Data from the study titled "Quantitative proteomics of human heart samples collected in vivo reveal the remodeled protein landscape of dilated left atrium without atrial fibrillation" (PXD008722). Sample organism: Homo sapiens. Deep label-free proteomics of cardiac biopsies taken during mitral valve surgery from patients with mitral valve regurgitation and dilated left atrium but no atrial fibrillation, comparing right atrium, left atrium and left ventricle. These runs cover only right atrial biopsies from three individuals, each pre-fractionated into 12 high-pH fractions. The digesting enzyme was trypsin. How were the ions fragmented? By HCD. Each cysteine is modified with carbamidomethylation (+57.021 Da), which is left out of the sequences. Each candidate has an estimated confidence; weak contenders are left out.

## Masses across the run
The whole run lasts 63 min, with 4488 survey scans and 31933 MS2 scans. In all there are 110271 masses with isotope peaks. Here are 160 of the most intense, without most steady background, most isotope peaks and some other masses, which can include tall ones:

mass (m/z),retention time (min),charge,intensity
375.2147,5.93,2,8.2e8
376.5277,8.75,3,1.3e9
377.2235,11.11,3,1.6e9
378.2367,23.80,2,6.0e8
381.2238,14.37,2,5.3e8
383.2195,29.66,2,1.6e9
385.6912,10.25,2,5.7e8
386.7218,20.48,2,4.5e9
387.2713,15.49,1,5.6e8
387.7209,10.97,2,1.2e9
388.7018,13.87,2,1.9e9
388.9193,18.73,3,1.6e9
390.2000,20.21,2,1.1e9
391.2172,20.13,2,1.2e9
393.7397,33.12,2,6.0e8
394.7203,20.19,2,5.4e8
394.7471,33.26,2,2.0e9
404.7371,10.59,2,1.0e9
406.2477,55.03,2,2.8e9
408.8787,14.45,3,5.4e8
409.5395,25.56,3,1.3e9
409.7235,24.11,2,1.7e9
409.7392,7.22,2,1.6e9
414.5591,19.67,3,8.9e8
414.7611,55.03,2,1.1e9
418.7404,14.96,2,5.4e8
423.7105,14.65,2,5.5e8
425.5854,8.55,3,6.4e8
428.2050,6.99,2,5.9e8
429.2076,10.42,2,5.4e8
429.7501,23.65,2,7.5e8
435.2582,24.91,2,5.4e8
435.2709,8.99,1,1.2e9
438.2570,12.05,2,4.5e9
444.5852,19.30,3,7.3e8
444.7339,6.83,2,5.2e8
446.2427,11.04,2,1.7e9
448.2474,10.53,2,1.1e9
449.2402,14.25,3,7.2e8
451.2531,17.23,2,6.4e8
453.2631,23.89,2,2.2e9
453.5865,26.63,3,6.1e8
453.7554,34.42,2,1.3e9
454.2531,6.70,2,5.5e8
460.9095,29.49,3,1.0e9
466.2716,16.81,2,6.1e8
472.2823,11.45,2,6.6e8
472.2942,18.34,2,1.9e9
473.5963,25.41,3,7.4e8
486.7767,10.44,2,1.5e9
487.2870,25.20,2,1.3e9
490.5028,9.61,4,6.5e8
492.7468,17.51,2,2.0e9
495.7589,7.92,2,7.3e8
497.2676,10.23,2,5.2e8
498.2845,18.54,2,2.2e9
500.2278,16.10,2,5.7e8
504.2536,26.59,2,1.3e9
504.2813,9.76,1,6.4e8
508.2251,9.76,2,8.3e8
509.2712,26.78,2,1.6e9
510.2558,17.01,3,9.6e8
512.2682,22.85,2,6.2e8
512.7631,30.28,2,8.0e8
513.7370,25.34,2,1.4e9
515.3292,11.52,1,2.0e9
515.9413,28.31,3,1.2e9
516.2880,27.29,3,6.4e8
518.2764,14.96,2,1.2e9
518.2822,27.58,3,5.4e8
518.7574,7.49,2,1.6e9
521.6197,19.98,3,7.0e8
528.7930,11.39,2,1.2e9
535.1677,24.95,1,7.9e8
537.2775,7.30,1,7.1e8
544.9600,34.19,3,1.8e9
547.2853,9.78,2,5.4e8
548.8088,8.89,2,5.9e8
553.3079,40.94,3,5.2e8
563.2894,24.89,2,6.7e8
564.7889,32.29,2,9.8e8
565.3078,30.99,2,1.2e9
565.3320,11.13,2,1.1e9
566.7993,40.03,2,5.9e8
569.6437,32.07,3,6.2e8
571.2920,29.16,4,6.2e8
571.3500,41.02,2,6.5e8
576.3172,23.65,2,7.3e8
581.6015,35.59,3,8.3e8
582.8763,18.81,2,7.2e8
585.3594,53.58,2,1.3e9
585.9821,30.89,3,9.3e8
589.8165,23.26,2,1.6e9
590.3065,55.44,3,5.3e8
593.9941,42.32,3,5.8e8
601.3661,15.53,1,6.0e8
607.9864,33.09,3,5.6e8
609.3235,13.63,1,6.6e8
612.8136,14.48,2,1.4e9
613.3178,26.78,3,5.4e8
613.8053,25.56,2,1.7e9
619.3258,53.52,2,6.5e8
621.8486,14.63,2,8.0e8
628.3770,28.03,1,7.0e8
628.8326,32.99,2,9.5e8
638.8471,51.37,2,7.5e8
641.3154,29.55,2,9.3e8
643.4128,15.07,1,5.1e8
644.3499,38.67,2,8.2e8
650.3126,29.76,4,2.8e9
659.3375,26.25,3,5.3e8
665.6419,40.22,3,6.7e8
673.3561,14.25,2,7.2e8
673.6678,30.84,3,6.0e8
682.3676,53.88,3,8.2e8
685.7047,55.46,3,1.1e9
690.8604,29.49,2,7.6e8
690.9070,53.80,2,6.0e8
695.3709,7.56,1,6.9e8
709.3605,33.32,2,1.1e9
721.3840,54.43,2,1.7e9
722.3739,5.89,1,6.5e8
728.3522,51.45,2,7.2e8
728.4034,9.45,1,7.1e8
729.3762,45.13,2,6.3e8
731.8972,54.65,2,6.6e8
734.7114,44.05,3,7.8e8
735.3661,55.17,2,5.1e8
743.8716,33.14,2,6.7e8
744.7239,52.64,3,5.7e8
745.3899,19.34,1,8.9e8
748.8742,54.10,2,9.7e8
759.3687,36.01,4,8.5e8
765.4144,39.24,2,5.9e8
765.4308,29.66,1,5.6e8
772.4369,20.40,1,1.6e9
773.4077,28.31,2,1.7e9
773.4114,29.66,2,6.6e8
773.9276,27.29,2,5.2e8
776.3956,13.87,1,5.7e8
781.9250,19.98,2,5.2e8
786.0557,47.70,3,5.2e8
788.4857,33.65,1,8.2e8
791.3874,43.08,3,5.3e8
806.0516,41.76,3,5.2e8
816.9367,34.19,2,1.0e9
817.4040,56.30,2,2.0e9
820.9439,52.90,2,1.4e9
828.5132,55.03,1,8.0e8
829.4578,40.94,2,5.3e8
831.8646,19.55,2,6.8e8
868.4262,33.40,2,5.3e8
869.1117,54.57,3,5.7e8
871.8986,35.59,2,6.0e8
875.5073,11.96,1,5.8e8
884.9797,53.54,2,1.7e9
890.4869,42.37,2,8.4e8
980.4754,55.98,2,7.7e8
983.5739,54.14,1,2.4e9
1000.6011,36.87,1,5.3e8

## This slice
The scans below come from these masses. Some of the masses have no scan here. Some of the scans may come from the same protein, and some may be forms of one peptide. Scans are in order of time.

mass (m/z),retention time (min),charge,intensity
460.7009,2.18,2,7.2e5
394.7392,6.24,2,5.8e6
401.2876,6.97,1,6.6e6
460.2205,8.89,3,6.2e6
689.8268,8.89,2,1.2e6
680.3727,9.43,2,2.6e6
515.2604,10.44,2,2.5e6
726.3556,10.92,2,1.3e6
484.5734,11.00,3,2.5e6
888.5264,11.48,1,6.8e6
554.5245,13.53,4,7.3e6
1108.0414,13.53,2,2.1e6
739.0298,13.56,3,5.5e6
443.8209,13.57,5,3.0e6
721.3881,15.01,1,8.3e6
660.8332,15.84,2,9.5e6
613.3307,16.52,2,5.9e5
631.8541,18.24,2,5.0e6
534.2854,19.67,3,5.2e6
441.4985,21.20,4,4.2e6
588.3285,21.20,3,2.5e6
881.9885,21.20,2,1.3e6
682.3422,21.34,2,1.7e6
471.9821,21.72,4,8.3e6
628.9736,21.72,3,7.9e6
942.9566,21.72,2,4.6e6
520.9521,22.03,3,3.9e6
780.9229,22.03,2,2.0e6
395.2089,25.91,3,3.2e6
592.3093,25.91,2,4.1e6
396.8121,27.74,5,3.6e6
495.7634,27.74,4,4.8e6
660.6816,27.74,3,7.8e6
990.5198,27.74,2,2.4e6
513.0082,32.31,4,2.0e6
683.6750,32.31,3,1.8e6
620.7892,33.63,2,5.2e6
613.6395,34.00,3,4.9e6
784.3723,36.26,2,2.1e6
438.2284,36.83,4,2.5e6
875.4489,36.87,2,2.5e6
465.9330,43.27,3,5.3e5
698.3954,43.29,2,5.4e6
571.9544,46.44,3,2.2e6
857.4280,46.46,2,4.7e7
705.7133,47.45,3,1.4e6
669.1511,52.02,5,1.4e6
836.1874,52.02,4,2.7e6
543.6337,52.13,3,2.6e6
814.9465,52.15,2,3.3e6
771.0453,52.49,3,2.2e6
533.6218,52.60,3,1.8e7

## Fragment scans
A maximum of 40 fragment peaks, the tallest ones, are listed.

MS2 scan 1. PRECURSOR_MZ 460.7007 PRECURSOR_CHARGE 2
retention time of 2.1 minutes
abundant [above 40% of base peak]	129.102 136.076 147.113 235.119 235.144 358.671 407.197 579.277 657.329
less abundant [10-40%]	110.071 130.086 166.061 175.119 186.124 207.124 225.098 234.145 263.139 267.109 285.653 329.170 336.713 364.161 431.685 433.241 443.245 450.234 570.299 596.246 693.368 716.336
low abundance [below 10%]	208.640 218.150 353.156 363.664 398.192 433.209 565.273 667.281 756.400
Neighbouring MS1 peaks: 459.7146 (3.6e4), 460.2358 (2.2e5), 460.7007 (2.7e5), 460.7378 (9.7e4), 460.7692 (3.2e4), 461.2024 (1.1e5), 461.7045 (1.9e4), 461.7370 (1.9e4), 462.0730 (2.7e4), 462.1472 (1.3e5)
Annotated peaks: no assignments
Leading candidate: unknown
Seems to contain ions of: YVSHGATGK (2+, m/z 460.24): y1 147.113, b2 263.139, y5 433.241, y6 570.299, y7 657.329, b7 716.336, y8 756.400

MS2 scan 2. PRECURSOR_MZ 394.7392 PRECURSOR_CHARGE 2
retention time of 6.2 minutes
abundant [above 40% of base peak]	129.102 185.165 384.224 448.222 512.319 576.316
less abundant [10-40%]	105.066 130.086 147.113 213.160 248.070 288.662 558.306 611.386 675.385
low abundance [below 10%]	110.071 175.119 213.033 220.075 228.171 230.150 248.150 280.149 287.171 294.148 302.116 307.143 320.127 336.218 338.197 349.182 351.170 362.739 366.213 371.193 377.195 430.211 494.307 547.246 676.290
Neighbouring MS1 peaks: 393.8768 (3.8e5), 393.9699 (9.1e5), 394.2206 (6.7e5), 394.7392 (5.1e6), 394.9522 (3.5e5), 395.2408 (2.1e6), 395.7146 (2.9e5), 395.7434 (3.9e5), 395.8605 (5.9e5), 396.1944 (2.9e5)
Annotated peaks:
y1	147.113
y2	294.148
y3	351.170
y4	448.222
y5	576.316
y5++	288.662
y6	675.385
y6++	338.197
b2	213.160
y1-H2O	129.102
y1-NH3	130.086
y2-CH4SO	230.150
y3-CH4SO	287.171
y4-CH4SO	384.224
y4-H2O	430.211
y5-CH4SO	512.319
y5-NH3++	280.149
y6-CH4SO	611.386
a2	185.165
prec-CH4SO++	362.739
int VK	228.171
int PGM(+15.99)	302.116
Leading candidate: IVKPGM(+15.99)K (99%)
From: Nucleoprotein TPR (TPR, P12270)

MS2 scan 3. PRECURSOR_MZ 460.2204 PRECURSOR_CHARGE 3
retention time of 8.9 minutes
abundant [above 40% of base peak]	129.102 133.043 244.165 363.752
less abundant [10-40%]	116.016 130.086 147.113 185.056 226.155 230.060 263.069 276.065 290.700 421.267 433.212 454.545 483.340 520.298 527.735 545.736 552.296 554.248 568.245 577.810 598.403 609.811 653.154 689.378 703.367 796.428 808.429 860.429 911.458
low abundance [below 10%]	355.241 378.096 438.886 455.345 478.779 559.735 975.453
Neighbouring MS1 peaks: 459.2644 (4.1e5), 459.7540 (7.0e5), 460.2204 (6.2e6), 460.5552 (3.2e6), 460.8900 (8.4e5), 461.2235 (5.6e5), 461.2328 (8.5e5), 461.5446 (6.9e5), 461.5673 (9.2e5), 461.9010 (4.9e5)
Annotated peaks:
y1	147.113
y2	244.165
y5	598.403
y6++	363.752
y7++	421.267
y8++	478.779
y9++	552.296
y10++	609.811
b2	276.065
b5	653.154
b9++	568.245
y1-H2O	129.102
y1-NH3	130.086
y2-H2O	226.155
y6-NH3++	355.241
y9-CH4SO++	520.298
y10-CH4SO++	577.810
b9-NH3++	559.735
a1	133.043
prec-CH4SO+++	438.886
prec-NH3+++	454.545
int DM(+15.99)	263.069
int DM(+15.99)D	378.096
int KRVV	483.340
Leading candidate: CDM(+15.99)DDKRVVPK (99%)
From: Ras-related protein Rab-10 (RAB10, P61026)

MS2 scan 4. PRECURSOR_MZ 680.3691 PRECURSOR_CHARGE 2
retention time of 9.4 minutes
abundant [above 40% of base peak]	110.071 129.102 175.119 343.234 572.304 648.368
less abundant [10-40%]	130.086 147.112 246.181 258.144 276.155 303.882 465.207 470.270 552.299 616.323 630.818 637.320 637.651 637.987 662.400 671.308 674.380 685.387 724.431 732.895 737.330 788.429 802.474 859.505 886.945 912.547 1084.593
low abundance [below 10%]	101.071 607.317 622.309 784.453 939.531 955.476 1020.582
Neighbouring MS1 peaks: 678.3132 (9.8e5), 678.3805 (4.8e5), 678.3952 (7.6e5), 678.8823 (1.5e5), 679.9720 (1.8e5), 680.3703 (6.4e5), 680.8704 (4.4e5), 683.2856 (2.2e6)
Annotated peaks:
y1	147.112
y2	276.155
y5	572.304
y6	685.387
y7	784.453
y8	912.547
y11++	616.323
b7	788.429
b10	1084.593
b11++	607.317
y1-H2O	129.102
y1-NH3	130.086
y2-H2O	258.144
b7-CH4SO	724.431
b10-CH4SO	1020.582
prec-CH4SO++	648.368
imm. Q	101.071
Leading candidate: KM(+15.99)GDKVLPAQEK (99%)
From: Leiomodin-1 (LMOD1, P29536)

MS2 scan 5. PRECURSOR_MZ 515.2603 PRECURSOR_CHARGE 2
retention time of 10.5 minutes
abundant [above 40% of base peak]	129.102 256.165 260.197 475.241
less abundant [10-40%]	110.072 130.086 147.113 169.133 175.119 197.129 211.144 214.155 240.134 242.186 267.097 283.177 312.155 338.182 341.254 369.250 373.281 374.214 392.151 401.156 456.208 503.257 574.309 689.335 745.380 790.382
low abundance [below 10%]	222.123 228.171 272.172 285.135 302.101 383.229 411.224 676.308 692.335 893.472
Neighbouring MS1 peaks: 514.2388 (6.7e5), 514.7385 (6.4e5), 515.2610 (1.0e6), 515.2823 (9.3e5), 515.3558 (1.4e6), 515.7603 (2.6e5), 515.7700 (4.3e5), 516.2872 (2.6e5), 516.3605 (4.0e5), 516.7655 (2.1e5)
Annotated peaks:
y1	175.119
y2	338.182
y3	475.241
y4	574.309
y5	689.335
y6	790.382
b2	240.134
b4	456.208
b6	692.335
b2-H2O	222.123
imm. H	110.072
Leading candidate: (-17.03)-QKTDVHYR (99%)
From: Dysferlin (DYSF, O75923) (or a close relative)

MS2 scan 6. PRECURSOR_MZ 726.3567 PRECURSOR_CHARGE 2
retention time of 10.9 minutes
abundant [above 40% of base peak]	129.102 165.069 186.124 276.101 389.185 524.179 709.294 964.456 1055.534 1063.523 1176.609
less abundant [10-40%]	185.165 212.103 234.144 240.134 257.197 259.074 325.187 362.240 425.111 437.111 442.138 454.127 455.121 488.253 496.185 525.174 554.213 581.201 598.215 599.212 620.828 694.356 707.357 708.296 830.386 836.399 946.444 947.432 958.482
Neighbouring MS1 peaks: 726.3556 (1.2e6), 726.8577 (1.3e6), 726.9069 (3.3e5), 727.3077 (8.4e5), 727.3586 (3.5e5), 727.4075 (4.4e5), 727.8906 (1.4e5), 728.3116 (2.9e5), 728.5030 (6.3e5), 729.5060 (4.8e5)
Annotated peaks:
y2	234.144
y3	362.240
y6	707.357
y7	836.399
y8	964.456
y9	1063.523
y10	1176.609
b2	276.101
b3	389.185
b4	488.253
y8-H2O	946.444
y8-NH3	947.432
b2-CH4SO	212.103
b2-NH3	259.074
b3-CH4SO	325.187
prec-CH4SO++	694.356
Leading candidate: M(+15.99)QLVQESEEKKS (99%)
From: Protein PIGBOS1 (PIGBOS1, A0A0B4J2F0)

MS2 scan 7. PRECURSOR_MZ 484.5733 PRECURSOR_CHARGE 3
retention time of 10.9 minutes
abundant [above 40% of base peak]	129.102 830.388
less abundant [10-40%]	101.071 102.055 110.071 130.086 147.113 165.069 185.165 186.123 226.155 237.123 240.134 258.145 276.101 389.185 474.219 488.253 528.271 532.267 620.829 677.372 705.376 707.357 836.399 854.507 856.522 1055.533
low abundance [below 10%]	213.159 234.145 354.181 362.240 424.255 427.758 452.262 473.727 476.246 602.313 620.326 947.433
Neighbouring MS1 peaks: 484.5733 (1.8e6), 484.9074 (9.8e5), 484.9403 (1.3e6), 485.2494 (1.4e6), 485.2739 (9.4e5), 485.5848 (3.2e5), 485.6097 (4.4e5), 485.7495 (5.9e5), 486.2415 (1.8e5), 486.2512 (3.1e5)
Same neutral mass as scan 6, in a different charge state and at about the same time. Shared peaks include scan 6's b2, b3, b4, y2, y3, y6 and y7.
Annotated peaks:
y2	234.145
y3	362.240
y5	620.326
y6	707.357
y6++	354.181
y7	836.399
y9++	532.267
b2	276.101
b3	389.185
b4	488.253
y5-H2O	602.313
y8-NH3	947.433
y8-H2O++	473.727
y8-NH3++	474.219
b4-CH4SO	424.255
imm. Q	101.071
imm. E	102.055
Leading candidate: M(+15.99)QLVQESEEKKS (99%)
From: Protein PIGBOS1 (PIGBOS1, A0A0B4J2F0)

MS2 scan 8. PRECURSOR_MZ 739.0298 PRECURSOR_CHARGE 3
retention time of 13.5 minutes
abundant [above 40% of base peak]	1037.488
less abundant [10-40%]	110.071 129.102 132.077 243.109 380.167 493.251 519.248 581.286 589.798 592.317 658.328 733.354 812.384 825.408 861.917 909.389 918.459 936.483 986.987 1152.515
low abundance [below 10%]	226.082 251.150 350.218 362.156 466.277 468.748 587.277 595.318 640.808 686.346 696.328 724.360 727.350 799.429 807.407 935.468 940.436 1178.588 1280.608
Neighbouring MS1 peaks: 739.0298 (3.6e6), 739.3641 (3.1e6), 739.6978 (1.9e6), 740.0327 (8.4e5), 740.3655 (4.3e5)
Annotated peaks:
y3	466.277
y4	595.318
y5	724.360
y6	825.408
y7	940.436
y8	1037.488
y8++	519.248
y9	1152.515
y10	1280.608
y10++	640.808
y13++	812.384
y14++	861.917
y15++	918.459
y16++	986.987
y16+++	658.328
b2	243.109
b3	380.167
b4	493.251
b5	592.317
b7	807.407
b8	935.468
b10	1178.588
b10++	589.798
y1-H2O	129.102
y11-NH3++	696.328
b2-NH3	226.082
b3-H2O	362.156
b10-NH3++	581.286
prec-NH3+++	733.354
int HL	251.150
int HLV	350.218
imm. H	110.071
Leading candidate: NQHLVSQQKDPDTEEYRK (99%)
From: Nucleoprotein TPR (TPR, P12270)

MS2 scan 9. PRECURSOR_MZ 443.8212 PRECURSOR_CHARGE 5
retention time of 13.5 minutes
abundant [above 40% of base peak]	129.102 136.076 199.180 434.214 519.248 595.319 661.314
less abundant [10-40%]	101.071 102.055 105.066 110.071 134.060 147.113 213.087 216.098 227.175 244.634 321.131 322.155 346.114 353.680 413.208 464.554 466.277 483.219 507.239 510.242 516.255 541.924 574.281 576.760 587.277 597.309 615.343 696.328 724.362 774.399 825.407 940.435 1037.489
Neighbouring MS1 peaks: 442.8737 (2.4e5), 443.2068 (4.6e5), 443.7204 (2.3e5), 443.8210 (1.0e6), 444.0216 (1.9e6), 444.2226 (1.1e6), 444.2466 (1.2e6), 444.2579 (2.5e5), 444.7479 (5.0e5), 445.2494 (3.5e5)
The same neutral mass as scan 8, at another charge and at about the same time. Recurring here: that scan's y3, y4, y5, y6, y7, y8 and y8++.
Annotated peaks:
y1	147.113
y3	466.277
y4	595.319
y5	724.362
y6	825.407
y6++	413.208
y7	940.435
y8	1037.489
y8++	519.248
y9++	576.760
y13+++	541.924
y1-H2O	129.102
y5-H2O++	353.680
y8-H2O++	510.242
y11-NH3++	696.328
imm. Q	101.071
imm. E	102.055
imm. H	110.071
imm. Y	136.076
Leading candidate: NQHLVSQQKDPDTEEYRK (99%)
From: Nucleoprotein TPR (TPR, P12270)

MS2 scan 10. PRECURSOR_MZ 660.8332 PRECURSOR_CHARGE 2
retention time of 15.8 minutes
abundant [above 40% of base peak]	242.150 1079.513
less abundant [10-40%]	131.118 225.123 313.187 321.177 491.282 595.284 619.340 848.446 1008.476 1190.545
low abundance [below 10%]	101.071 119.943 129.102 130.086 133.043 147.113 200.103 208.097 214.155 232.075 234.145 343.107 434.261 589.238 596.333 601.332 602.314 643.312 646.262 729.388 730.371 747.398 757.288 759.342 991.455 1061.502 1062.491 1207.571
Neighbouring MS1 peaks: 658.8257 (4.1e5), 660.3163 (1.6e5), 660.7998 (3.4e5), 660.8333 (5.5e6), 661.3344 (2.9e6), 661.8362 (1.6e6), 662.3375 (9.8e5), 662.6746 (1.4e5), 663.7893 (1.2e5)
Annotated peaks:
y1	147.113
y2	234.145
y3	321.177
y4	434.261
y5	491.282
y6	619.340
y7	747.398
y8	848.446
y9	1008.476
y10	1079.513
y11	1207.571
b2	242.150
b3	313.187
y1-H2O	129.102
y1-NH3	130.086
y6-H2O	601.332
y6-NH3	602.314
y7-H2O	729.388
y7-NH3	730.371
y9-NH3	991.455
y10-H2O	1061.502
y10-NH3	1062.491
y11-NH3	1190.545
y11-H2O++	595.284
b2-NH3	225.123
a2	214.155
int QA	200.103
int AC	232.075
imm. Q	101.071
imm. C(cam)	133.043
Leading candidate: IQACTQQGLSSK (99%)
From: Protein furry homolog (FRY, Q5TBA9)

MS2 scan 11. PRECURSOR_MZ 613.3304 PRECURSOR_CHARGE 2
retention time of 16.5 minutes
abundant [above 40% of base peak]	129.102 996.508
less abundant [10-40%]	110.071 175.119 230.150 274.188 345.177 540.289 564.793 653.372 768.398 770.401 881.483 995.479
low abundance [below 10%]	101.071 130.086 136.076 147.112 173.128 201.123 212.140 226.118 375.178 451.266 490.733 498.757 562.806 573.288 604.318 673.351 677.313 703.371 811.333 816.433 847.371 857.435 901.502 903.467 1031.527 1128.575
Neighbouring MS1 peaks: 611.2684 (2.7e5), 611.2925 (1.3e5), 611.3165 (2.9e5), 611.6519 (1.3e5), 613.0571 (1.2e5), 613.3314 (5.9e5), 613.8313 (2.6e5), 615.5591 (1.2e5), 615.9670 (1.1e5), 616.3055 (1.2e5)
Annotated peaks:
y1	175.119
y2	274.188
y4	540.289
y5	653.372
y6	768.398
y7	881.483
y8	996.508
y8++	498.757
y9++	562.806
b2	230.150
b3	345.177
b5	573.288
b2-H2O	212.140
imm. H	110.071
Leading candidate: TKDIDIHEVR (99%)
From: Heterogeneous nuclear ribonucleoprotein U (HNRNPU, Q00839)

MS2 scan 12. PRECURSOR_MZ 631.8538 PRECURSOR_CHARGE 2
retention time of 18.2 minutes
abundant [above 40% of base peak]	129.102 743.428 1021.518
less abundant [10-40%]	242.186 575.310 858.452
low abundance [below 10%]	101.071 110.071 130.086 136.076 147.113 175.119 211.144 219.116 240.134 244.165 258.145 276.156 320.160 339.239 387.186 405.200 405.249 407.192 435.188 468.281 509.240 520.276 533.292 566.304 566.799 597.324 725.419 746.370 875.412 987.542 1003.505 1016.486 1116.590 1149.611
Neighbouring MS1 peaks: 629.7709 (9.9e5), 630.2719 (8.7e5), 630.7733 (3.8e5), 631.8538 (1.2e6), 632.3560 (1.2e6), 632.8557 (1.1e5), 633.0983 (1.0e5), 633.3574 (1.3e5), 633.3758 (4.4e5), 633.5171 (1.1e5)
Annotated peaks:
y1	147.113
y2	276.156
y3	405.200
y4	533.292
y6	743.428
y7	858.452
y8	1021.518
y9	1149.611
y9++	575.310
b2	242.186
b3	405.249
b4	520.276
b8	987.542
b9	1116.590
y1-H2O	129.102
y1-NH3	130.086
y2-H2O	258.145
y3-H2O	387.186
y6-H2O	725.419
y8-H2O	1003.505
y9-H2O++	566.304
y9-NH3++	566.799
int PL	211.144
int PLK	339.239
int KYD	407.192
int PLKE	468.281
int PLKEE	597.324
imm. Y	136.076
Leading candidate: IKYDPLKEEK (99%)
From: Intermembrane lipid transfer protein VPS13A (VPS13A, Q96RL7)

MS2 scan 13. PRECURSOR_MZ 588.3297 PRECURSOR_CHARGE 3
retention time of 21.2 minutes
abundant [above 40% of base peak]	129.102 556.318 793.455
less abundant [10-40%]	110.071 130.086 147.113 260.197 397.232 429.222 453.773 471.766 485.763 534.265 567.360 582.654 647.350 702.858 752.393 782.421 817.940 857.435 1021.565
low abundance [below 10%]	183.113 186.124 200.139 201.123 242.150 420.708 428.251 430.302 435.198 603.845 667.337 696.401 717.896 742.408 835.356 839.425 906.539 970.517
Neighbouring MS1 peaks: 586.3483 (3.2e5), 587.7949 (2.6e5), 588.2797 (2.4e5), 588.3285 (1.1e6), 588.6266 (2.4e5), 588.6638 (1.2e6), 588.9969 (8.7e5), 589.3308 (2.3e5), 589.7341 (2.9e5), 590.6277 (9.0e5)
Annotated peaks:
y1	147.113
y2	260.197
y4	430.302
y5	567.360
y6	696.401
y7	793.455
y7++	397.232
y8	906.539
y8++	453.773
y9	1021.565
y11++	603.845
y13++	717.896
y14++	782.421
y15++	817.940
b2	200.139
b4	428.251
b7	742.408
b8	857.435
b8++	429.222
b9	970.517
b9++	485.763
b12++	667.337
b13++	702.858
b14++	752.393
y1-H2O	129.102
y1-NH3	130.086
b2-NH3	183.113
b8-H2O	839.425
b8-NH3++	420.708
prec-NH3+++	582.654
int GK	186.124
int PEHA	435.198
int PEHAV	534.265
int PEHAVL	647.350
imm. H	110.071
Leading candidate: KAEVEGKDLPEHAVLK (99%)
From: Heterogeneous nuclear ribonucleoprotein U (HNRNPU, Q00839)

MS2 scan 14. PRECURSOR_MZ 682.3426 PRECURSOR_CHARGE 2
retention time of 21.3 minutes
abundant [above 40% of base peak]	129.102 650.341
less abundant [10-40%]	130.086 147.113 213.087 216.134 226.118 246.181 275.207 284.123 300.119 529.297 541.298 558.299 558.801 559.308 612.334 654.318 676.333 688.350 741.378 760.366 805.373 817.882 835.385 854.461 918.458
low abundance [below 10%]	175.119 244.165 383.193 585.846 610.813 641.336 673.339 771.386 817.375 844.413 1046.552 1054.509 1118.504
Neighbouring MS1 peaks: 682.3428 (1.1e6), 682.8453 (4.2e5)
Annotated peaks:
y1	147.113
y2	246.181
y5	529.297
y6	676.333
y7	805.373
y8	918.458
y9	1046.552
y11++	610.813
b5	559.308
b6	688.350
b7	835.385
b10	1118.504
y1-H2O	129.102
y1-NH3	130.086
y6-CH4SO	612.334
y7-CH4SO	741.378
y8-CH4SO	854.461
b2-H2O	213.087
b3-H2O	300.119
b5-H2O	541.298
b7-CH4SO	771.386
b7-H2O	817.375
b10-CH4SO	1054.509
prec-CH4SO++	650.341
prec-H2O++	673.339
int SK	216.134
int PGE	284.123
int PGEV	383.193
Leading candidate: (+42.01)-TSSKIEM(+15.99)PGEVK (99%)
From: Retinal dehydrogenase 2 (ALDH1A2, O94788)

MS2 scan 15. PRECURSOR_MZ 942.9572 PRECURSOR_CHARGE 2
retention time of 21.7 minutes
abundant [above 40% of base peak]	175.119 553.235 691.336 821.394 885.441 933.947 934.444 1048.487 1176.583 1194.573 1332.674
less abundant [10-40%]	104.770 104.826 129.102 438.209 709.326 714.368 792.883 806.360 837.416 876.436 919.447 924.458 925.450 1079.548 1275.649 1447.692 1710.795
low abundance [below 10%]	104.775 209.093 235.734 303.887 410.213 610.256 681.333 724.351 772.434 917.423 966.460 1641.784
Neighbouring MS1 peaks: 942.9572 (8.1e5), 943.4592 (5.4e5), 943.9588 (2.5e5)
Annotated peaks:
y1	175.119
y6	691.336
y7	806.360
y8	919.447
y9	1048.487
y10	1176.583
y11	1275.649
y12	1332.674
y13	1447.692
y13++	724.351
y14++	792.883
y15	1641.784
y15++	821.394
y16++	885.441
b4	438.209
b5	553.235
b6	610.256
b7	709.326
b8	837.416
b9	966.460
b10	1079.548
b11	1194.573
b16	1710.795
y16-H2O++	876.436
b8-H2O++	410.213
a7	681.333
prec-H2O++	933.947
prec-NH3++	934.444
Leading candidate: DKGHDGVKELDSLNSDR (99%)
From: D-beta-hydroxybutyrate dehydrogenase, mitochondrial (BDH1, Q02338)

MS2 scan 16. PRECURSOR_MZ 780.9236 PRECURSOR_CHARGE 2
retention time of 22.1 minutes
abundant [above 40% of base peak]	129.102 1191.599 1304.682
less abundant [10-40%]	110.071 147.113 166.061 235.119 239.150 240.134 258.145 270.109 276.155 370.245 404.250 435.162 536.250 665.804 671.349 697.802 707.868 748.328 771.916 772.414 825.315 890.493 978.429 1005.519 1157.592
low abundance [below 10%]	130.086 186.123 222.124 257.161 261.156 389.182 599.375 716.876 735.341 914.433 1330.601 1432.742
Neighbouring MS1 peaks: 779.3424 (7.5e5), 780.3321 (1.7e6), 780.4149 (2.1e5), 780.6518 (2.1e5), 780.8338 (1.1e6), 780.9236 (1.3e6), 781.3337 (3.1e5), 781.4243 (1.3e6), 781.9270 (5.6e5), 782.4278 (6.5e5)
Annotated peaks:
y1	147.113
y2	276.155
y3	404.250
y8	890.493
y9	1005.519
y10	1191.599
y11	1304.682
y12	1432.742
y12++	716.876
b2	257.161
b3	370.245
b5	671.349
b10	1157.592
b12++	707.868
y1-H2O	129.102
y1-NH3	130.086
y2-H2O	258.145
b2-H2O	239.150
b2-NH3	240.134
prec-H2O++	771.916
prec-H2O++ isotope	772.414
Leading candidate: KQLWDTANTVKEK (99%)
From: Glycogen [starch] synthase, muscle (GYS1, P13807)

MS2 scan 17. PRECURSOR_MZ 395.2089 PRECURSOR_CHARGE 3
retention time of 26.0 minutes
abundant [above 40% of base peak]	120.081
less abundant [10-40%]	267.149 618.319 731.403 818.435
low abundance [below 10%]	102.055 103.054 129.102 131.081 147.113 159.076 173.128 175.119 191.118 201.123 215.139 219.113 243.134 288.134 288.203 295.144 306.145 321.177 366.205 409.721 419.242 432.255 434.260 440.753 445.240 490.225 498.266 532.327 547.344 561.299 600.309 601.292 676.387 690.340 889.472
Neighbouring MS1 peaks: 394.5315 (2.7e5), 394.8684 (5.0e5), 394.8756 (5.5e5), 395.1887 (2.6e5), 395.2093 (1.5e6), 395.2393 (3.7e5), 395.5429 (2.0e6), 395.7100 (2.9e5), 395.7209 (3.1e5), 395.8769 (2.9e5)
Annotated peaks:
y1	147.113
y3	432.255
y4	561.299
y5	618.319
y6	731.403
y6++	366.205
y7	818.435
y7++	409.721
y8	889.472
y8++	445.240
b2	295.144
y1-H2O	129.102
y5-H2O	600.309
y5-NH3	601.292
a2	267.149
int AS-CO	131.081
int AS	159.076
int SI-CO	173.128
int FA-CO	191.118
int SI	201.123
int FA	219.113
int FAS-H2O	288.134
int FAS	306.145
imm. E	102.055
imm. F	120.081
Leading candidate: FFASIGEREK (99%)
From: Dysferlin (DYSF, O75923)

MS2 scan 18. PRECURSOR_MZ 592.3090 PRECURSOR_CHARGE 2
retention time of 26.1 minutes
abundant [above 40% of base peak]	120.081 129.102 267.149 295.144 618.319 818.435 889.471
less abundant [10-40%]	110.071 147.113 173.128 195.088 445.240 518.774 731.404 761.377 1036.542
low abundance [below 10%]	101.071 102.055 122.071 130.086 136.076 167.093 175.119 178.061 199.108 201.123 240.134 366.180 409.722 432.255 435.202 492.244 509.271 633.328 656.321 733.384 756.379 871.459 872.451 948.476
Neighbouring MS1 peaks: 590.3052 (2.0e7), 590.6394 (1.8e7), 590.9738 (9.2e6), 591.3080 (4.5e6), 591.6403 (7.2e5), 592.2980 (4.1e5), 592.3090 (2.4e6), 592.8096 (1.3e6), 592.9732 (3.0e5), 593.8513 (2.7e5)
Same neutral mass as scan 17, in a different charge state and at about the same time. Recurring here: that scan's y1, y3, y5, y6, y7, y7++, y8 and y8++.
Annotated peaks:
y1	147.113
y3	432.255
y5	618.319
y6	731.404
y7	818.435
y7++	409.722
y8	889.471
y8++	445.240
y9	1036.542
y9++	518.774
b2	295.144
b3	366.180
y1-H2O	129.102
y1-NH3	130.086
y8-H2O	871.459
y8-NH3	872.451
b4-H2O	435.202
a2	267.149
int SI-CO	173.128
int SI	201.123
imm. E	102.055
imm. F	120.081
Leading candidate: FFASIGEREK (99%)
From: Dysferlin (DYSF, O75923)

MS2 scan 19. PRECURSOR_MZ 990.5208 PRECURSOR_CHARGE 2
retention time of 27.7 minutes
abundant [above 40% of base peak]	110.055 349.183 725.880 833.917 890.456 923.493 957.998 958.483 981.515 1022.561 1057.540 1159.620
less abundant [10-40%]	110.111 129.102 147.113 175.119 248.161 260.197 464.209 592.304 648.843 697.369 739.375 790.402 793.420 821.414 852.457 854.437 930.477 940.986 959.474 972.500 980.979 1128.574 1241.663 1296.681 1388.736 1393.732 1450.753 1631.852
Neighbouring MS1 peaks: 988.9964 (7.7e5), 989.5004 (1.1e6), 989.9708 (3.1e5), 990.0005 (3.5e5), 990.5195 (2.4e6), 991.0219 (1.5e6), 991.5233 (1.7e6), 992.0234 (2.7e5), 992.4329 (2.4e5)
Annotated peaks:
y1	175.119
y3	349.183
y4	464.209
y5	592.304
y6	739.375
y7	852.457
y8	923.493
y9	1022.561
y10	1159.620
y11	1296.681
y11++	648.843
y12	1393.732
y12++	697.369
y13	1450.753
y13++	725.880
y14++	790.402
y15++	833.917
y16++	890.456
y17++	940.986
b8	821.414
b10	1057.540
b11	1128.574
b12	1241.663
b13	1388.736
b15	1631.852
a8	793.420
prec-H2O++	981.515
Leading candidate: VTLSEGPHHVALFKDSSR (99%)
From: Dynamin-like GTPase OPA1, mitochondrial (OPA1, O60313)

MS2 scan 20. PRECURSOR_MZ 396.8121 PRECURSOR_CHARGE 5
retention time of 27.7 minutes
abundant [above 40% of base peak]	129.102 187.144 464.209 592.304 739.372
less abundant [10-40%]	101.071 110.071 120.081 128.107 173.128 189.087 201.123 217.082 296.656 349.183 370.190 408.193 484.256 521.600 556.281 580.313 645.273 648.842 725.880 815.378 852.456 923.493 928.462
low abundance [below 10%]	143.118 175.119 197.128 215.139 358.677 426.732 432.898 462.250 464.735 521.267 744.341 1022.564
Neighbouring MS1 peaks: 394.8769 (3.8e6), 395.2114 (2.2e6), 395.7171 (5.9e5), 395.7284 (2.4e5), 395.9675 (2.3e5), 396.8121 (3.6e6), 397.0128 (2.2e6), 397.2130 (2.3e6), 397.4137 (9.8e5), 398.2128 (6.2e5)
Same neutral mass as scan 19, in a different charge state and at about the same time. Recurring here: scan 19's y4, y5, y6, y7, y8, y9, y11++ and y13++.
Annotated peaks:
y1	175.119
y3	349.183
y4	464.209
y5	592.304
y5++	296.656
y6	739.372
y6++	370.190
y7	852.456
y7++	426.732
y8	923.493
y8++	462.250
y9	1022.564
y10++	580.313
y11++	648.842
y11+++	432.898
y13++	725.880
y13+++	484.256
y15+++	556.281
b2	201.123
a2	173.128
int TL-CO	187.144
int SE-CO	189.087
int TL-H2O	197.128
int TL	215.139
int SE	217.082
imm. H	110.071
imm. F	120.081
Leading candidate: VTLSEGPHHVALFKDSSR (99%)
From: Dynamin-like GTPase OPA1, mitochondrial (OPA1, O60313)

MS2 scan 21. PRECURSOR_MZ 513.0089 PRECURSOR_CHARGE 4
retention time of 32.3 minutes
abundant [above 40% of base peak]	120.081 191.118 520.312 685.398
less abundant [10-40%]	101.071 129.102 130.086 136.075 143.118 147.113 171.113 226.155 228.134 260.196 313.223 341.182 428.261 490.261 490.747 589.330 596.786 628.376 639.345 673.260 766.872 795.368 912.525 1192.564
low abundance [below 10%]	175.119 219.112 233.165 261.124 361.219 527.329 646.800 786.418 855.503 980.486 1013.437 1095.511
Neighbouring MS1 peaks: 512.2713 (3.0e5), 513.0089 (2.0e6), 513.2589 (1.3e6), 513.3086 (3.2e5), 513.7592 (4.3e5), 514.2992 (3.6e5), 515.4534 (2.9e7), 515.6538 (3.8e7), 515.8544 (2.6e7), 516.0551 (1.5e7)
Annotated peaks:
y1	147.113
y2	260.196
y4	520.312
y6	795.368
y8	980.486
y8++	490.747
y9	1095.511
y10	1192.564
y10++	596.786
y13++	766.872
b2	219.112
y1-H2O	129.102
y1-NH3	130.086
a2	191.118
int GL-CO	143.118
int GL	171.113
int PK	226.155
int PY	261.124
int PKD	341.182
int PN(+0.98)GKCD	673.260
imm. Q	101.071
imm. F	120.081
imm. Y	136.075
Leading candidate: AFGLQPKDPN(+0.98)GKCDPYIK (99%)
From: Dysferlin (DYSF, O75923)

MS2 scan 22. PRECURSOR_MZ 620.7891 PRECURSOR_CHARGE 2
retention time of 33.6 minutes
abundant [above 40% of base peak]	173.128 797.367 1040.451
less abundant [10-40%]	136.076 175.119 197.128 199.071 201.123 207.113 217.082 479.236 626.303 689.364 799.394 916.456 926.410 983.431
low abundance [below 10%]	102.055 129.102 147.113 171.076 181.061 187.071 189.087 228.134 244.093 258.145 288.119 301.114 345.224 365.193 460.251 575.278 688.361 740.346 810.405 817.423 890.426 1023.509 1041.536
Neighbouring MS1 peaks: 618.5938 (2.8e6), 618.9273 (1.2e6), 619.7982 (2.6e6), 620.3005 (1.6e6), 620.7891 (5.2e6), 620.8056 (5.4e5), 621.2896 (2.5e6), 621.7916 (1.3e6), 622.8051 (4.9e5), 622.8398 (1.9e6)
Annotated peaks:
y1	175.119
y2	365.193
y3	479.236
y4	626.303
y5	740.346
y6	797.367
y7	926.410
y8	983.431
y9	1040.451
b2	201.123
b3	258.145
a2	173.128
int GE	187.071
int LGG	228.134
int GGE	244.093
int EGN	301.114
imm. E	102.055
Leading candidate: SLGGEGNFNW(+3.99)R (90%)
From: Dysferlin (DYSF, O75923)

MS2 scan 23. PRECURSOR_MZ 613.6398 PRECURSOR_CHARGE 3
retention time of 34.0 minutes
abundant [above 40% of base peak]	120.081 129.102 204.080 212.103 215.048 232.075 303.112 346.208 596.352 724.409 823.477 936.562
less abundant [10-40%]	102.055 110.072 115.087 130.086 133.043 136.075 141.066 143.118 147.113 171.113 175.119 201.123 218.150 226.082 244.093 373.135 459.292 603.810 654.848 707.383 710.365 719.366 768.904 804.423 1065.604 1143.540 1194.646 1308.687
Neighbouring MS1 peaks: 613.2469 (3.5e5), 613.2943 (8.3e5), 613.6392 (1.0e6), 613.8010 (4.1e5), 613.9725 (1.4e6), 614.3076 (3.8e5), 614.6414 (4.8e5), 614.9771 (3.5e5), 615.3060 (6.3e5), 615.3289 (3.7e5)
Annotated peaks:
y1	147.113
y2	218.150
y4	346.208
y5	459.292
y6	596.352
y7	724.409
y8	823.477
y9	936.562
y10	1065.604
y11	1194.646
y12	1308.687
y12++	654.848
y13++	719.366
y14++	768.904
y15++	804.423
b2	232.075
b3	303.112
y1-H2O	129.102
y1-NH3	130.086
y2-NH3	201.123
y7-NH3	707.383
y13-H2O++	710.365
a2	204.080
int AV-CO	143.118
int AV	171.113
int EN-H2O	226.082
int EN	244.093
int ENE	373.135
imm. E	102.055
imm. H	110.072
imm. C(cam)	133.043
Leading candidate: ACAVENEELVQHLGAAK (99%)
From: Trafficking kinesin-binding protein 1 (TRAK1, Q9UPV9)

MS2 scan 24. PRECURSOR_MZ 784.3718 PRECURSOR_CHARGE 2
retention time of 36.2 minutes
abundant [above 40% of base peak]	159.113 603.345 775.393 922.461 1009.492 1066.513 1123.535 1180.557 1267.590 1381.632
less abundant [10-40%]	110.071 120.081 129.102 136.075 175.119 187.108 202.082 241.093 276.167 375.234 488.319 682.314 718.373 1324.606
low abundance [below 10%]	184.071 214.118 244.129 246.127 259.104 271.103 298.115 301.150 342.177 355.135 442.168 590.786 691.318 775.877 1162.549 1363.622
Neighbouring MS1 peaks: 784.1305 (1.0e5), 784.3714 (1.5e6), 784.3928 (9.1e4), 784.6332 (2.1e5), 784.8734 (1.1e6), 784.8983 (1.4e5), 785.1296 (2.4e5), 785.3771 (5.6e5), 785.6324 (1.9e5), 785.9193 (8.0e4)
Annotated peaks: no assignments
Leading candidate: no peptide assigned

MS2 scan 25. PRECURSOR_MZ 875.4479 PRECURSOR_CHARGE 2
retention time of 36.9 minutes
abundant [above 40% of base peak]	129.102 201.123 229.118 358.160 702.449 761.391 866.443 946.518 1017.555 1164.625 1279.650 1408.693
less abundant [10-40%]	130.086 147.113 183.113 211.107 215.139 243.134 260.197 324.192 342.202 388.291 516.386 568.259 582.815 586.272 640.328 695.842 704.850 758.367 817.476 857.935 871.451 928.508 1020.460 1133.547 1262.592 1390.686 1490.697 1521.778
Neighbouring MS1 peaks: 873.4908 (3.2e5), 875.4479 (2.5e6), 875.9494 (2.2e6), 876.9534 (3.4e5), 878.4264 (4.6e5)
Annotated peaks:
y1	147.113
y2	260.197
y3	388.291
y4	516.386
y6	702.449
y7	817.476
y8	946.518
y9	1017.555
y10	1164.625
y10++	582.815
y11	1279.650
y11++	640.328
y12	1408.693
y12++	704.850
y13	1521.778
y13++	761.391
b2	229.118
b3	342.202
b5	586.272
b13	1490.697
y1-H2O	129.102
y1-NH3	130.086
y8-H2O	928.508
y12-H2O	1390.686
y12-H2O++	695.842
b2-H2O	211.107
b3-H2O	324.192
b5-H2O	568.259
a2	201.123
prec-H2O++	866.443
int LE-CO	215.139
int LE	243.134
int LED	358.160
Leading candidate: EVLEDFAEDGEKKIK (99%)
From: Dynamin-like GTPase OPA1, mitochondrial (OPA1, O60313)

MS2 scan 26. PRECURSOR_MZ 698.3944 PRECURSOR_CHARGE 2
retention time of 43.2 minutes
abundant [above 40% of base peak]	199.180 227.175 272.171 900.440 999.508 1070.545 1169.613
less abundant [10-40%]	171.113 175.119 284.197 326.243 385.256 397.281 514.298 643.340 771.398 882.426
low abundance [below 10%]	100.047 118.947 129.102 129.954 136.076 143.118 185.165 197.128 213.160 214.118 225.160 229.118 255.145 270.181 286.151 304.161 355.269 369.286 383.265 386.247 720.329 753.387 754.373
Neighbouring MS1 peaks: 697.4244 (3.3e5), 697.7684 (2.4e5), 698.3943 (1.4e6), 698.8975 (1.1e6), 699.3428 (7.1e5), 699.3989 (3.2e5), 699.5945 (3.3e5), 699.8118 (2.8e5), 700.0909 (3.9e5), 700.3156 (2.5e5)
Annotated peaks:
y1	175.119
y2	272.171
y3	385.256
y4	514.298
y5	643.340
y6	771.398
y7	900.440
y8	999.508
y9	1070.545
y10	1169.613
b2	227.175
b3	326.243
b4	397.281
y2-NH3	255.145
y6-H2O	753.387
y6-NH3	754.373
y7-H2O	882.426
a2	199.180
a4	369.286
int VA-CO	143.118
int VA	171.113
int IV-CO	185.165
int IV	213.160
int VE	229.118
int VAV	270.181
int IVA	284.197
int IVAV	383.265
Leading candidate: LIVAVEQEEIPR (99%)
From: L-2-hydroxyglutarate dehydrogenase, mitochondrial (L2HGDH, Q9H9P8)

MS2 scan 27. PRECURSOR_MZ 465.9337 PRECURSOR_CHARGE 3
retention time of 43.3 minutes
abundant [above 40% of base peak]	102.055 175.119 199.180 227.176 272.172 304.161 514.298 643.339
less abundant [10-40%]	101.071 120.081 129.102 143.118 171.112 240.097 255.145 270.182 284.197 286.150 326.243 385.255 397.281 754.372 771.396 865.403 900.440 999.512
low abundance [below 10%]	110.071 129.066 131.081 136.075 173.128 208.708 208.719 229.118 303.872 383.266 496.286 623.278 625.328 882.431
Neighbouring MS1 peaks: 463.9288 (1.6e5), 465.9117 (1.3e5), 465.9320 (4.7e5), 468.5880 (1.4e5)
Same neutral mass as scan 26, in a different charge state and at about the same time. The peaks in common include scan 26's y1, y2, y3, y4, y5, y6, y7 and y8.
Annotated peaks:
y1	175.119
y2	272.172
y3	385.255
y4	514.298
y5	643.339
y6	771.396
y7	900.440
y8	999.512
b2	227.176
b3	326.243
b4	397.281
y2-NH3	255.145
y4-H2O	496.286
y5-H2O	625.328
y6-NH3	754.372
y7-H2O	882.431
a2	199.180
int VA-CO	143.118
int VA	171.112
int VE	229.118
int VAV	270.182
int IVA	284.197
int IVAV	383.266
imm. Q	101.071
imm. E	102.055
Leading candidate: LIVAVEQEEIPR (99%)
From: L-2-hydroxyglutarate dehydrogenase, mitochondrial (L2HGDH, Q9H9P8)

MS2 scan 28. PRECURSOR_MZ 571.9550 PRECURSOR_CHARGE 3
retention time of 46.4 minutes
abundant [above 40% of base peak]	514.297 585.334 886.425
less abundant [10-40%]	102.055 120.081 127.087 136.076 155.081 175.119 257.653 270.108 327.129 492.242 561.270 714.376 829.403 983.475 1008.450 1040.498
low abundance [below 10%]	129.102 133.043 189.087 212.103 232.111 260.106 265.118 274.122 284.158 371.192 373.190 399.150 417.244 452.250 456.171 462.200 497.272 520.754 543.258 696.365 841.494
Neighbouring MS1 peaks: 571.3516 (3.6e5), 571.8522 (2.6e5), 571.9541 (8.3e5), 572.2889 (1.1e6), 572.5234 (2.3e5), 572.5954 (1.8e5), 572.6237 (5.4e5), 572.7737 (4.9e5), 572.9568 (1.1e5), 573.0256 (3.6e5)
Annotated peaks:
y1	175.119
y3	417.244
y4	514.297
y4++	257.653
y5	585.334
y6	714.376
y7	829.403
y8	886.425
y9	983.475
y9++	492.242
y10	1040.498
y10++	520.754
b2	189.087
b4	462.200
b5	561.270
y4-NH3	497.272
y6-H2O	696.365
b3-H2O	284.158
b5-H2O	543.258
int GP-CO	127.087
int GP	155.081
int GPG	212.103
int CV-CO	232.111
int CV	260.106
int PGD	270.108
int LC	274.122
int GPGD	327.129
int LCV	373.190
int PGDE	399.150
imm. E	102.055
imm. C(cam)	133.043
Leading candidate: TSLCVLGPGDEAPLER (99%)
From: Dysferlin (DYSF, O75923)

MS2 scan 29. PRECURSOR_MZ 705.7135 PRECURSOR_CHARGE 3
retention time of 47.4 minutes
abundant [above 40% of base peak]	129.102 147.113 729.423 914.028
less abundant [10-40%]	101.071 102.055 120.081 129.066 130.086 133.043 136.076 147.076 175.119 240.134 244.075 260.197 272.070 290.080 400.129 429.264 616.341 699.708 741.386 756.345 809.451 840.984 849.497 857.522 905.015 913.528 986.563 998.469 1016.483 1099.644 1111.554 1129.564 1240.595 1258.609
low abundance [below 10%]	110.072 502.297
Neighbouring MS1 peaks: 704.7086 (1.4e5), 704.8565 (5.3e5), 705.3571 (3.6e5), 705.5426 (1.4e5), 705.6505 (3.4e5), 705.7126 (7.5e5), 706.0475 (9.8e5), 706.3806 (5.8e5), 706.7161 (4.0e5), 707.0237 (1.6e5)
Annotated peaks:
y1	147.113
y2	260.197
y4	502.297
y5	616.341
y6	729.423
y7	857.522
y7++	429.264
y8	986.563
y9	1099.644
y14++	849.497
y15++	913.528
b2	290.080
b8	1016.483
b9	1129.564
b10	1258.609
y1-H2O	129.102
y1-NH3	130.086
y14-NH3++	840.984
y15-NH3++	905.015
b2-H2O	272.070
b3-H2O	400.129
b6-H2O	756.345
b8-H2O	998.469
b9-H2O	1111.554
b10-H2O	1240.595
b12-H2O++	741.386
a1	102.055
prec-H2O+++	699.708
imm. Q	101.071
imm. C(cam)	133.043
y15++ isotope	914.028
Leading candidate: ECQSLRLELEKLNNQLK (99%)
From: Nucleoprotein TPR (TPR, P12270)

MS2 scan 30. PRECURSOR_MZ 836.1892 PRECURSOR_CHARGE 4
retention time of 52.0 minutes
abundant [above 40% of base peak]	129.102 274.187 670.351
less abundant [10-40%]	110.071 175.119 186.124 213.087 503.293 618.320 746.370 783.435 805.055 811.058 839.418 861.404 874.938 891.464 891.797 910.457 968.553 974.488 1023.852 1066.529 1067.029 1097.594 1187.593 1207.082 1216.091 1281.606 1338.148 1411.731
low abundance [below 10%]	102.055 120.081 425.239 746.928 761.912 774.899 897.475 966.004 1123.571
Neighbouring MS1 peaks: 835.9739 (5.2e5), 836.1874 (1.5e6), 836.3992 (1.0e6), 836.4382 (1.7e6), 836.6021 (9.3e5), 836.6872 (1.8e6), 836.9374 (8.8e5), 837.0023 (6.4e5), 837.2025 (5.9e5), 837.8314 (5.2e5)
Annotated peaks:
y1	175.119
y2	274.187
y6	670.351
y7	783.435
y9	968.553
y10	1097.594
y14++	761.912
y17++	897.475
y18++	966.004
b13	1411.731
b14++	774.899
b15++	839.418
b16++	874.938
b17++	910.457
b20++	1066.529
b22++	1187.593
b23++	1216.091
b25+++	891.464
a1	102.055
int GK	186.124
int PD	213.087
imm. H	110.071
imm. F	120.081
b25+++ isotope	891.797
b20++ isotope	1067.029
Leading candidate: ERPQPVQAFSSALHEAAPSQLEGKLPSPDVR (90%)
From: Uncharacterized protein C1orf198 (C1orf198, Q9H425)

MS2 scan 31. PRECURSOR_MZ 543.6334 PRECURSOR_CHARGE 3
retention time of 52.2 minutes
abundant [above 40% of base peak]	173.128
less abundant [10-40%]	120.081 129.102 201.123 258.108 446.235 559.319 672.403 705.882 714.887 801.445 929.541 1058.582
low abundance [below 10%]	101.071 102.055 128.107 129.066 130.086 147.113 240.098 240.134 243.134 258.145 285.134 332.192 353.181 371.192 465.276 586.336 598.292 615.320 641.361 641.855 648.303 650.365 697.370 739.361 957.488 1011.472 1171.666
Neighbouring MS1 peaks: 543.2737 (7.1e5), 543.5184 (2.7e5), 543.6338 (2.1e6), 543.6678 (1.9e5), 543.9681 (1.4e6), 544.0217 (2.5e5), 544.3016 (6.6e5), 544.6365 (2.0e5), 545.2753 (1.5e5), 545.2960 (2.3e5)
Annotated peaks:
y1	147.113
y3	332.192
y4	446.235
y5	559.319
y6	672.403
y7	801.445
y8	929.541
y8++	465.276
y9	1058.582
y10	1171.666
y10++	586.336
y11++	650.365
y12++	714.887
b2	201.123
b8	957.488
y1-H2O	129.102
y1-NH3	130.086
y2-NH3	258.145
y11-H2O++	641.361
y11-NH3++	641.855
y12-H2O++	705.882
a2	173.128
int EQ-H2O	240.098
int IE	243.134
int EQ	258.108
int IEQ-H2O	353.181
int IEQ	371.192
imm. Q	101.071
imm. E	102.055
Leading candidate: SIEQLEKELLNGQK (99%)
From: Glycerol-3-phosphate dehydrogenase [NAD(+)], cytoplasmic (GPD1, P21695)

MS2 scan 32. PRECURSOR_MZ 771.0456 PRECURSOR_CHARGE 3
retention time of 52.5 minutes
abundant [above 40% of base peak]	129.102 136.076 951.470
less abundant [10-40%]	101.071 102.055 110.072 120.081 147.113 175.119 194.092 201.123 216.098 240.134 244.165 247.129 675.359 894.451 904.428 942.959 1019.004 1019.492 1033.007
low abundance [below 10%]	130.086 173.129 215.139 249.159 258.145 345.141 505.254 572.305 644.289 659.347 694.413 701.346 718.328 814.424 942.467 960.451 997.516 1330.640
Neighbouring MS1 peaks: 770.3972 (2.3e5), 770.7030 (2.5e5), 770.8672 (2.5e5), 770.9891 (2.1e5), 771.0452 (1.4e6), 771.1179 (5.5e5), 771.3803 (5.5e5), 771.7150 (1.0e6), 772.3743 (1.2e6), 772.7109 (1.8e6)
Annotated peaks:
y1	175.119
y4	505.254
y6	675.359
y9	904.428
y13++	644.289
b7	694.413
Leading candidate: SPPTVLVICGPGNN(+0.98)GGDGLVCAR (75%); or SPPTVLVICGPGN(+0.98)NGGDGLVCAR (10%)
Too few site-determining ions to place the modification firmly.
From: NAD(P)H-hydrate epimerase (NAXE, Q8NCW5)

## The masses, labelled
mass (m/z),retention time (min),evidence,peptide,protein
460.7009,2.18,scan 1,unknown,-
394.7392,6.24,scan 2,IVKPGM(+15.99)K,TPR
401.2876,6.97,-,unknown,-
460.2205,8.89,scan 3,CDM(+15.99)DDKRVVPK,RAB10
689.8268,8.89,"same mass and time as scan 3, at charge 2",CDM(+15.99)DDKRVVPK,RAB10
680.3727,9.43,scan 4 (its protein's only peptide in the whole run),KM(+15.99)GDKVLPAQEK,LMOD1 (rests on one peptide)
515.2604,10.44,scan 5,(-17.03)-QKTDVHYR,DYSF (or a close relative)
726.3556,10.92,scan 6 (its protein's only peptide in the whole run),M(+15.99)QLVQESEEKKS,PIGBOS1 (rests on one peptide)
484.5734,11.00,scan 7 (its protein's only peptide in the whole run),M(+15.99)QLVQESEEKKS,PIGBOS1 (rests on one peptide)
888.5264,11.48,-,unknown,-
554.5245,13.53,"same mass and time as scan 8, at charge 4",NQHLVSQQKDPDTEEYRK,TPR
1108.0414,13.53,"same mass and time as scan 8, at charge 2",NQHLVSQQKDPDTEEYRK,TPR
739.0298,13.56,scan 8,NQHLVSQQKDPDTEEYRK,TPR
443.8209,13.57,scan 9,NQHLVSQQKDPDTEEYRK,TPR
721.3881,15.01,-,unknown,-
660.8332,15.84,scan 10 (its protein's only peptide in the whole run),IQACTQQGLSSK,FRY (rests on one peptide)
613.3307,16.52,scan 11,TKDIDIHEVR,HNRNPU
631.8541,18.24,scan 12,IKYDPLKEEK,VPS13A
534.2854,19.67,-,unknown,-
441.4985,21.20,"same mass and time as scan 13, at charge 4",KAEVEGKDLPEHAVLK,HNRNPU
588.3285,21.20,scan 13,KAEVEGKDLPEHAVLK,HNRNPU
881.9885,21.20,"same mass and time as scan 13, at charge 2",KAEVEGKDLPEHAVLK,HNRNPU
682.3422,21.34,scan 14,(+42.01)-TSSKIEM(+15.99)PGEVK,ALDH1A2
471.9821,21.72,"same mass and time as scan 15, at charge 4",DKGHDGVKELDSLNSDR,BDH1
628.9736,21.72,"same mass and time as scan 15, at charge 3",DKGHDGVKELDSLNSDR,BDH1
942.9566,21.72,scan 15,DKGHDGVKELDSLNSDR,BDH1
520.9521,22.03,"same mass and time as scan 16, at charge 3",KQLWDTANTVKEK,GYS1
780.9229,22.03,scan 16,KQLWDTANTVKEK,GYS1
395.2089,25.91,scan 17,FFASIGEREK,DYSF
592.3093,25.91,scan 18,FFASIGEREK,DYSF
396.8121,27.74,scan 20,VTLSEGPHHVALFKDSSR,OPA1
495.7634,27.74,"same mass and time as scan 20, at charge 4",VTLSEGPHHVALFKDSSR,OPA1
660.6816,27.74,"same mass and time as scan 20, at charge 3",VTLSEGPHHVALFKDSSR,OPA1
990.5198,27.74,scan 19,VTLSEGPHHVALFKDSSR,OPA1
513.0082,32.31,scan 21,AFGLQPKDPN(+0.98)GKCDPYIK,DYSF
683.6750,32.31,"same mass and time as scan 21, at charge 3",AFGLQPKDPN(+0.98)GKCDPYIK,DYSF
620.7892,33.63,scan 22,SLGGEGNFNW(+3.99)R,DYSF
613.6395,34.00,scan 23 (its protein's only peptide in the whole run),ACAVENEELVQHLGAAK,TRAK1 (rests on one peptide)
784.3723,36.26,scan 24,unknown,-
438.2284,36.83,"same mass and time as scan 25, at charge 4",EVLEDFAEDGEKKIK,OPA1
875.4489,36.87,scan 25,EVLEDFAEDGEKKIK,OPA1
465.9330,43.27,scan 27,LIVAVEQEEIPR,L2HGDH
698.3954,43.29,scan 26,LIVAVEQEEIPR,L2HGDH
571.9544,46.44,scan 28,TSLCVLGPGDEAPLER,DYSF
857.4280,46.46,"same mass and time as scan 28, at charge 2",TSLCVLGPGDEAPLER,DYSF
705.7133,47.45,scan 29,ECQSLRLELEKLNNQLK,TPR
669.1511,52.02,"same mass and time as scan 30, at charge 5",ERPQPVQAFSSALHEAAPSQLEGKLPSPDVR,C1orf198
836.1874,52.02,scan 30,ERPQPVQAFSSALHEAAPSQLEGKLPSPDVR,C1orf198
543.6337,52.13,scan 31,SIEQLEKELLNGQK,GPD1
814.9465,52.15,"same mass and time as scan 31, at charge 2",SIEQLEKELLNGQK,GPD1
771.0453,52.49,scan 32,SPPTVLVICGPGNN(+0.98)GGDGLVCAR (site uncertain),NAXE
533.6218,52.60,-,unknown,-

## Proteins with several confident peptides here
- Scans 2, 8, 9 and 29: 3 peptides of Nucleoprotein TPR (TPR, P12270). These scans cover residues 74-90, 388-394 and 1339-1356 of its 2363 residues.
- Scans 5, 17, 18, 21, 22 and 28: 5 peptides of Dysferlin (DYSF, O75923). These scans cover residues 339-354, 1481-1490, 1587-1604 and 1852-1870 of its 2080 residues. 1 of the peptides could also come from a close relative.
- Scans 11 and 13: 2 peptides of Heterogeneous nuclear ribonucleoprotein U (HNRNPU, Q00839). These scans cover residues 351-360 and 620-635 of its 825 residues.
- Scans 19, 20 and 25: 2 peptides of Dynamin-like GTPase OPA1, mitochondrial (OPA1, O60313). These scans cover residues 329-346 and 912-926 of its 960 residues.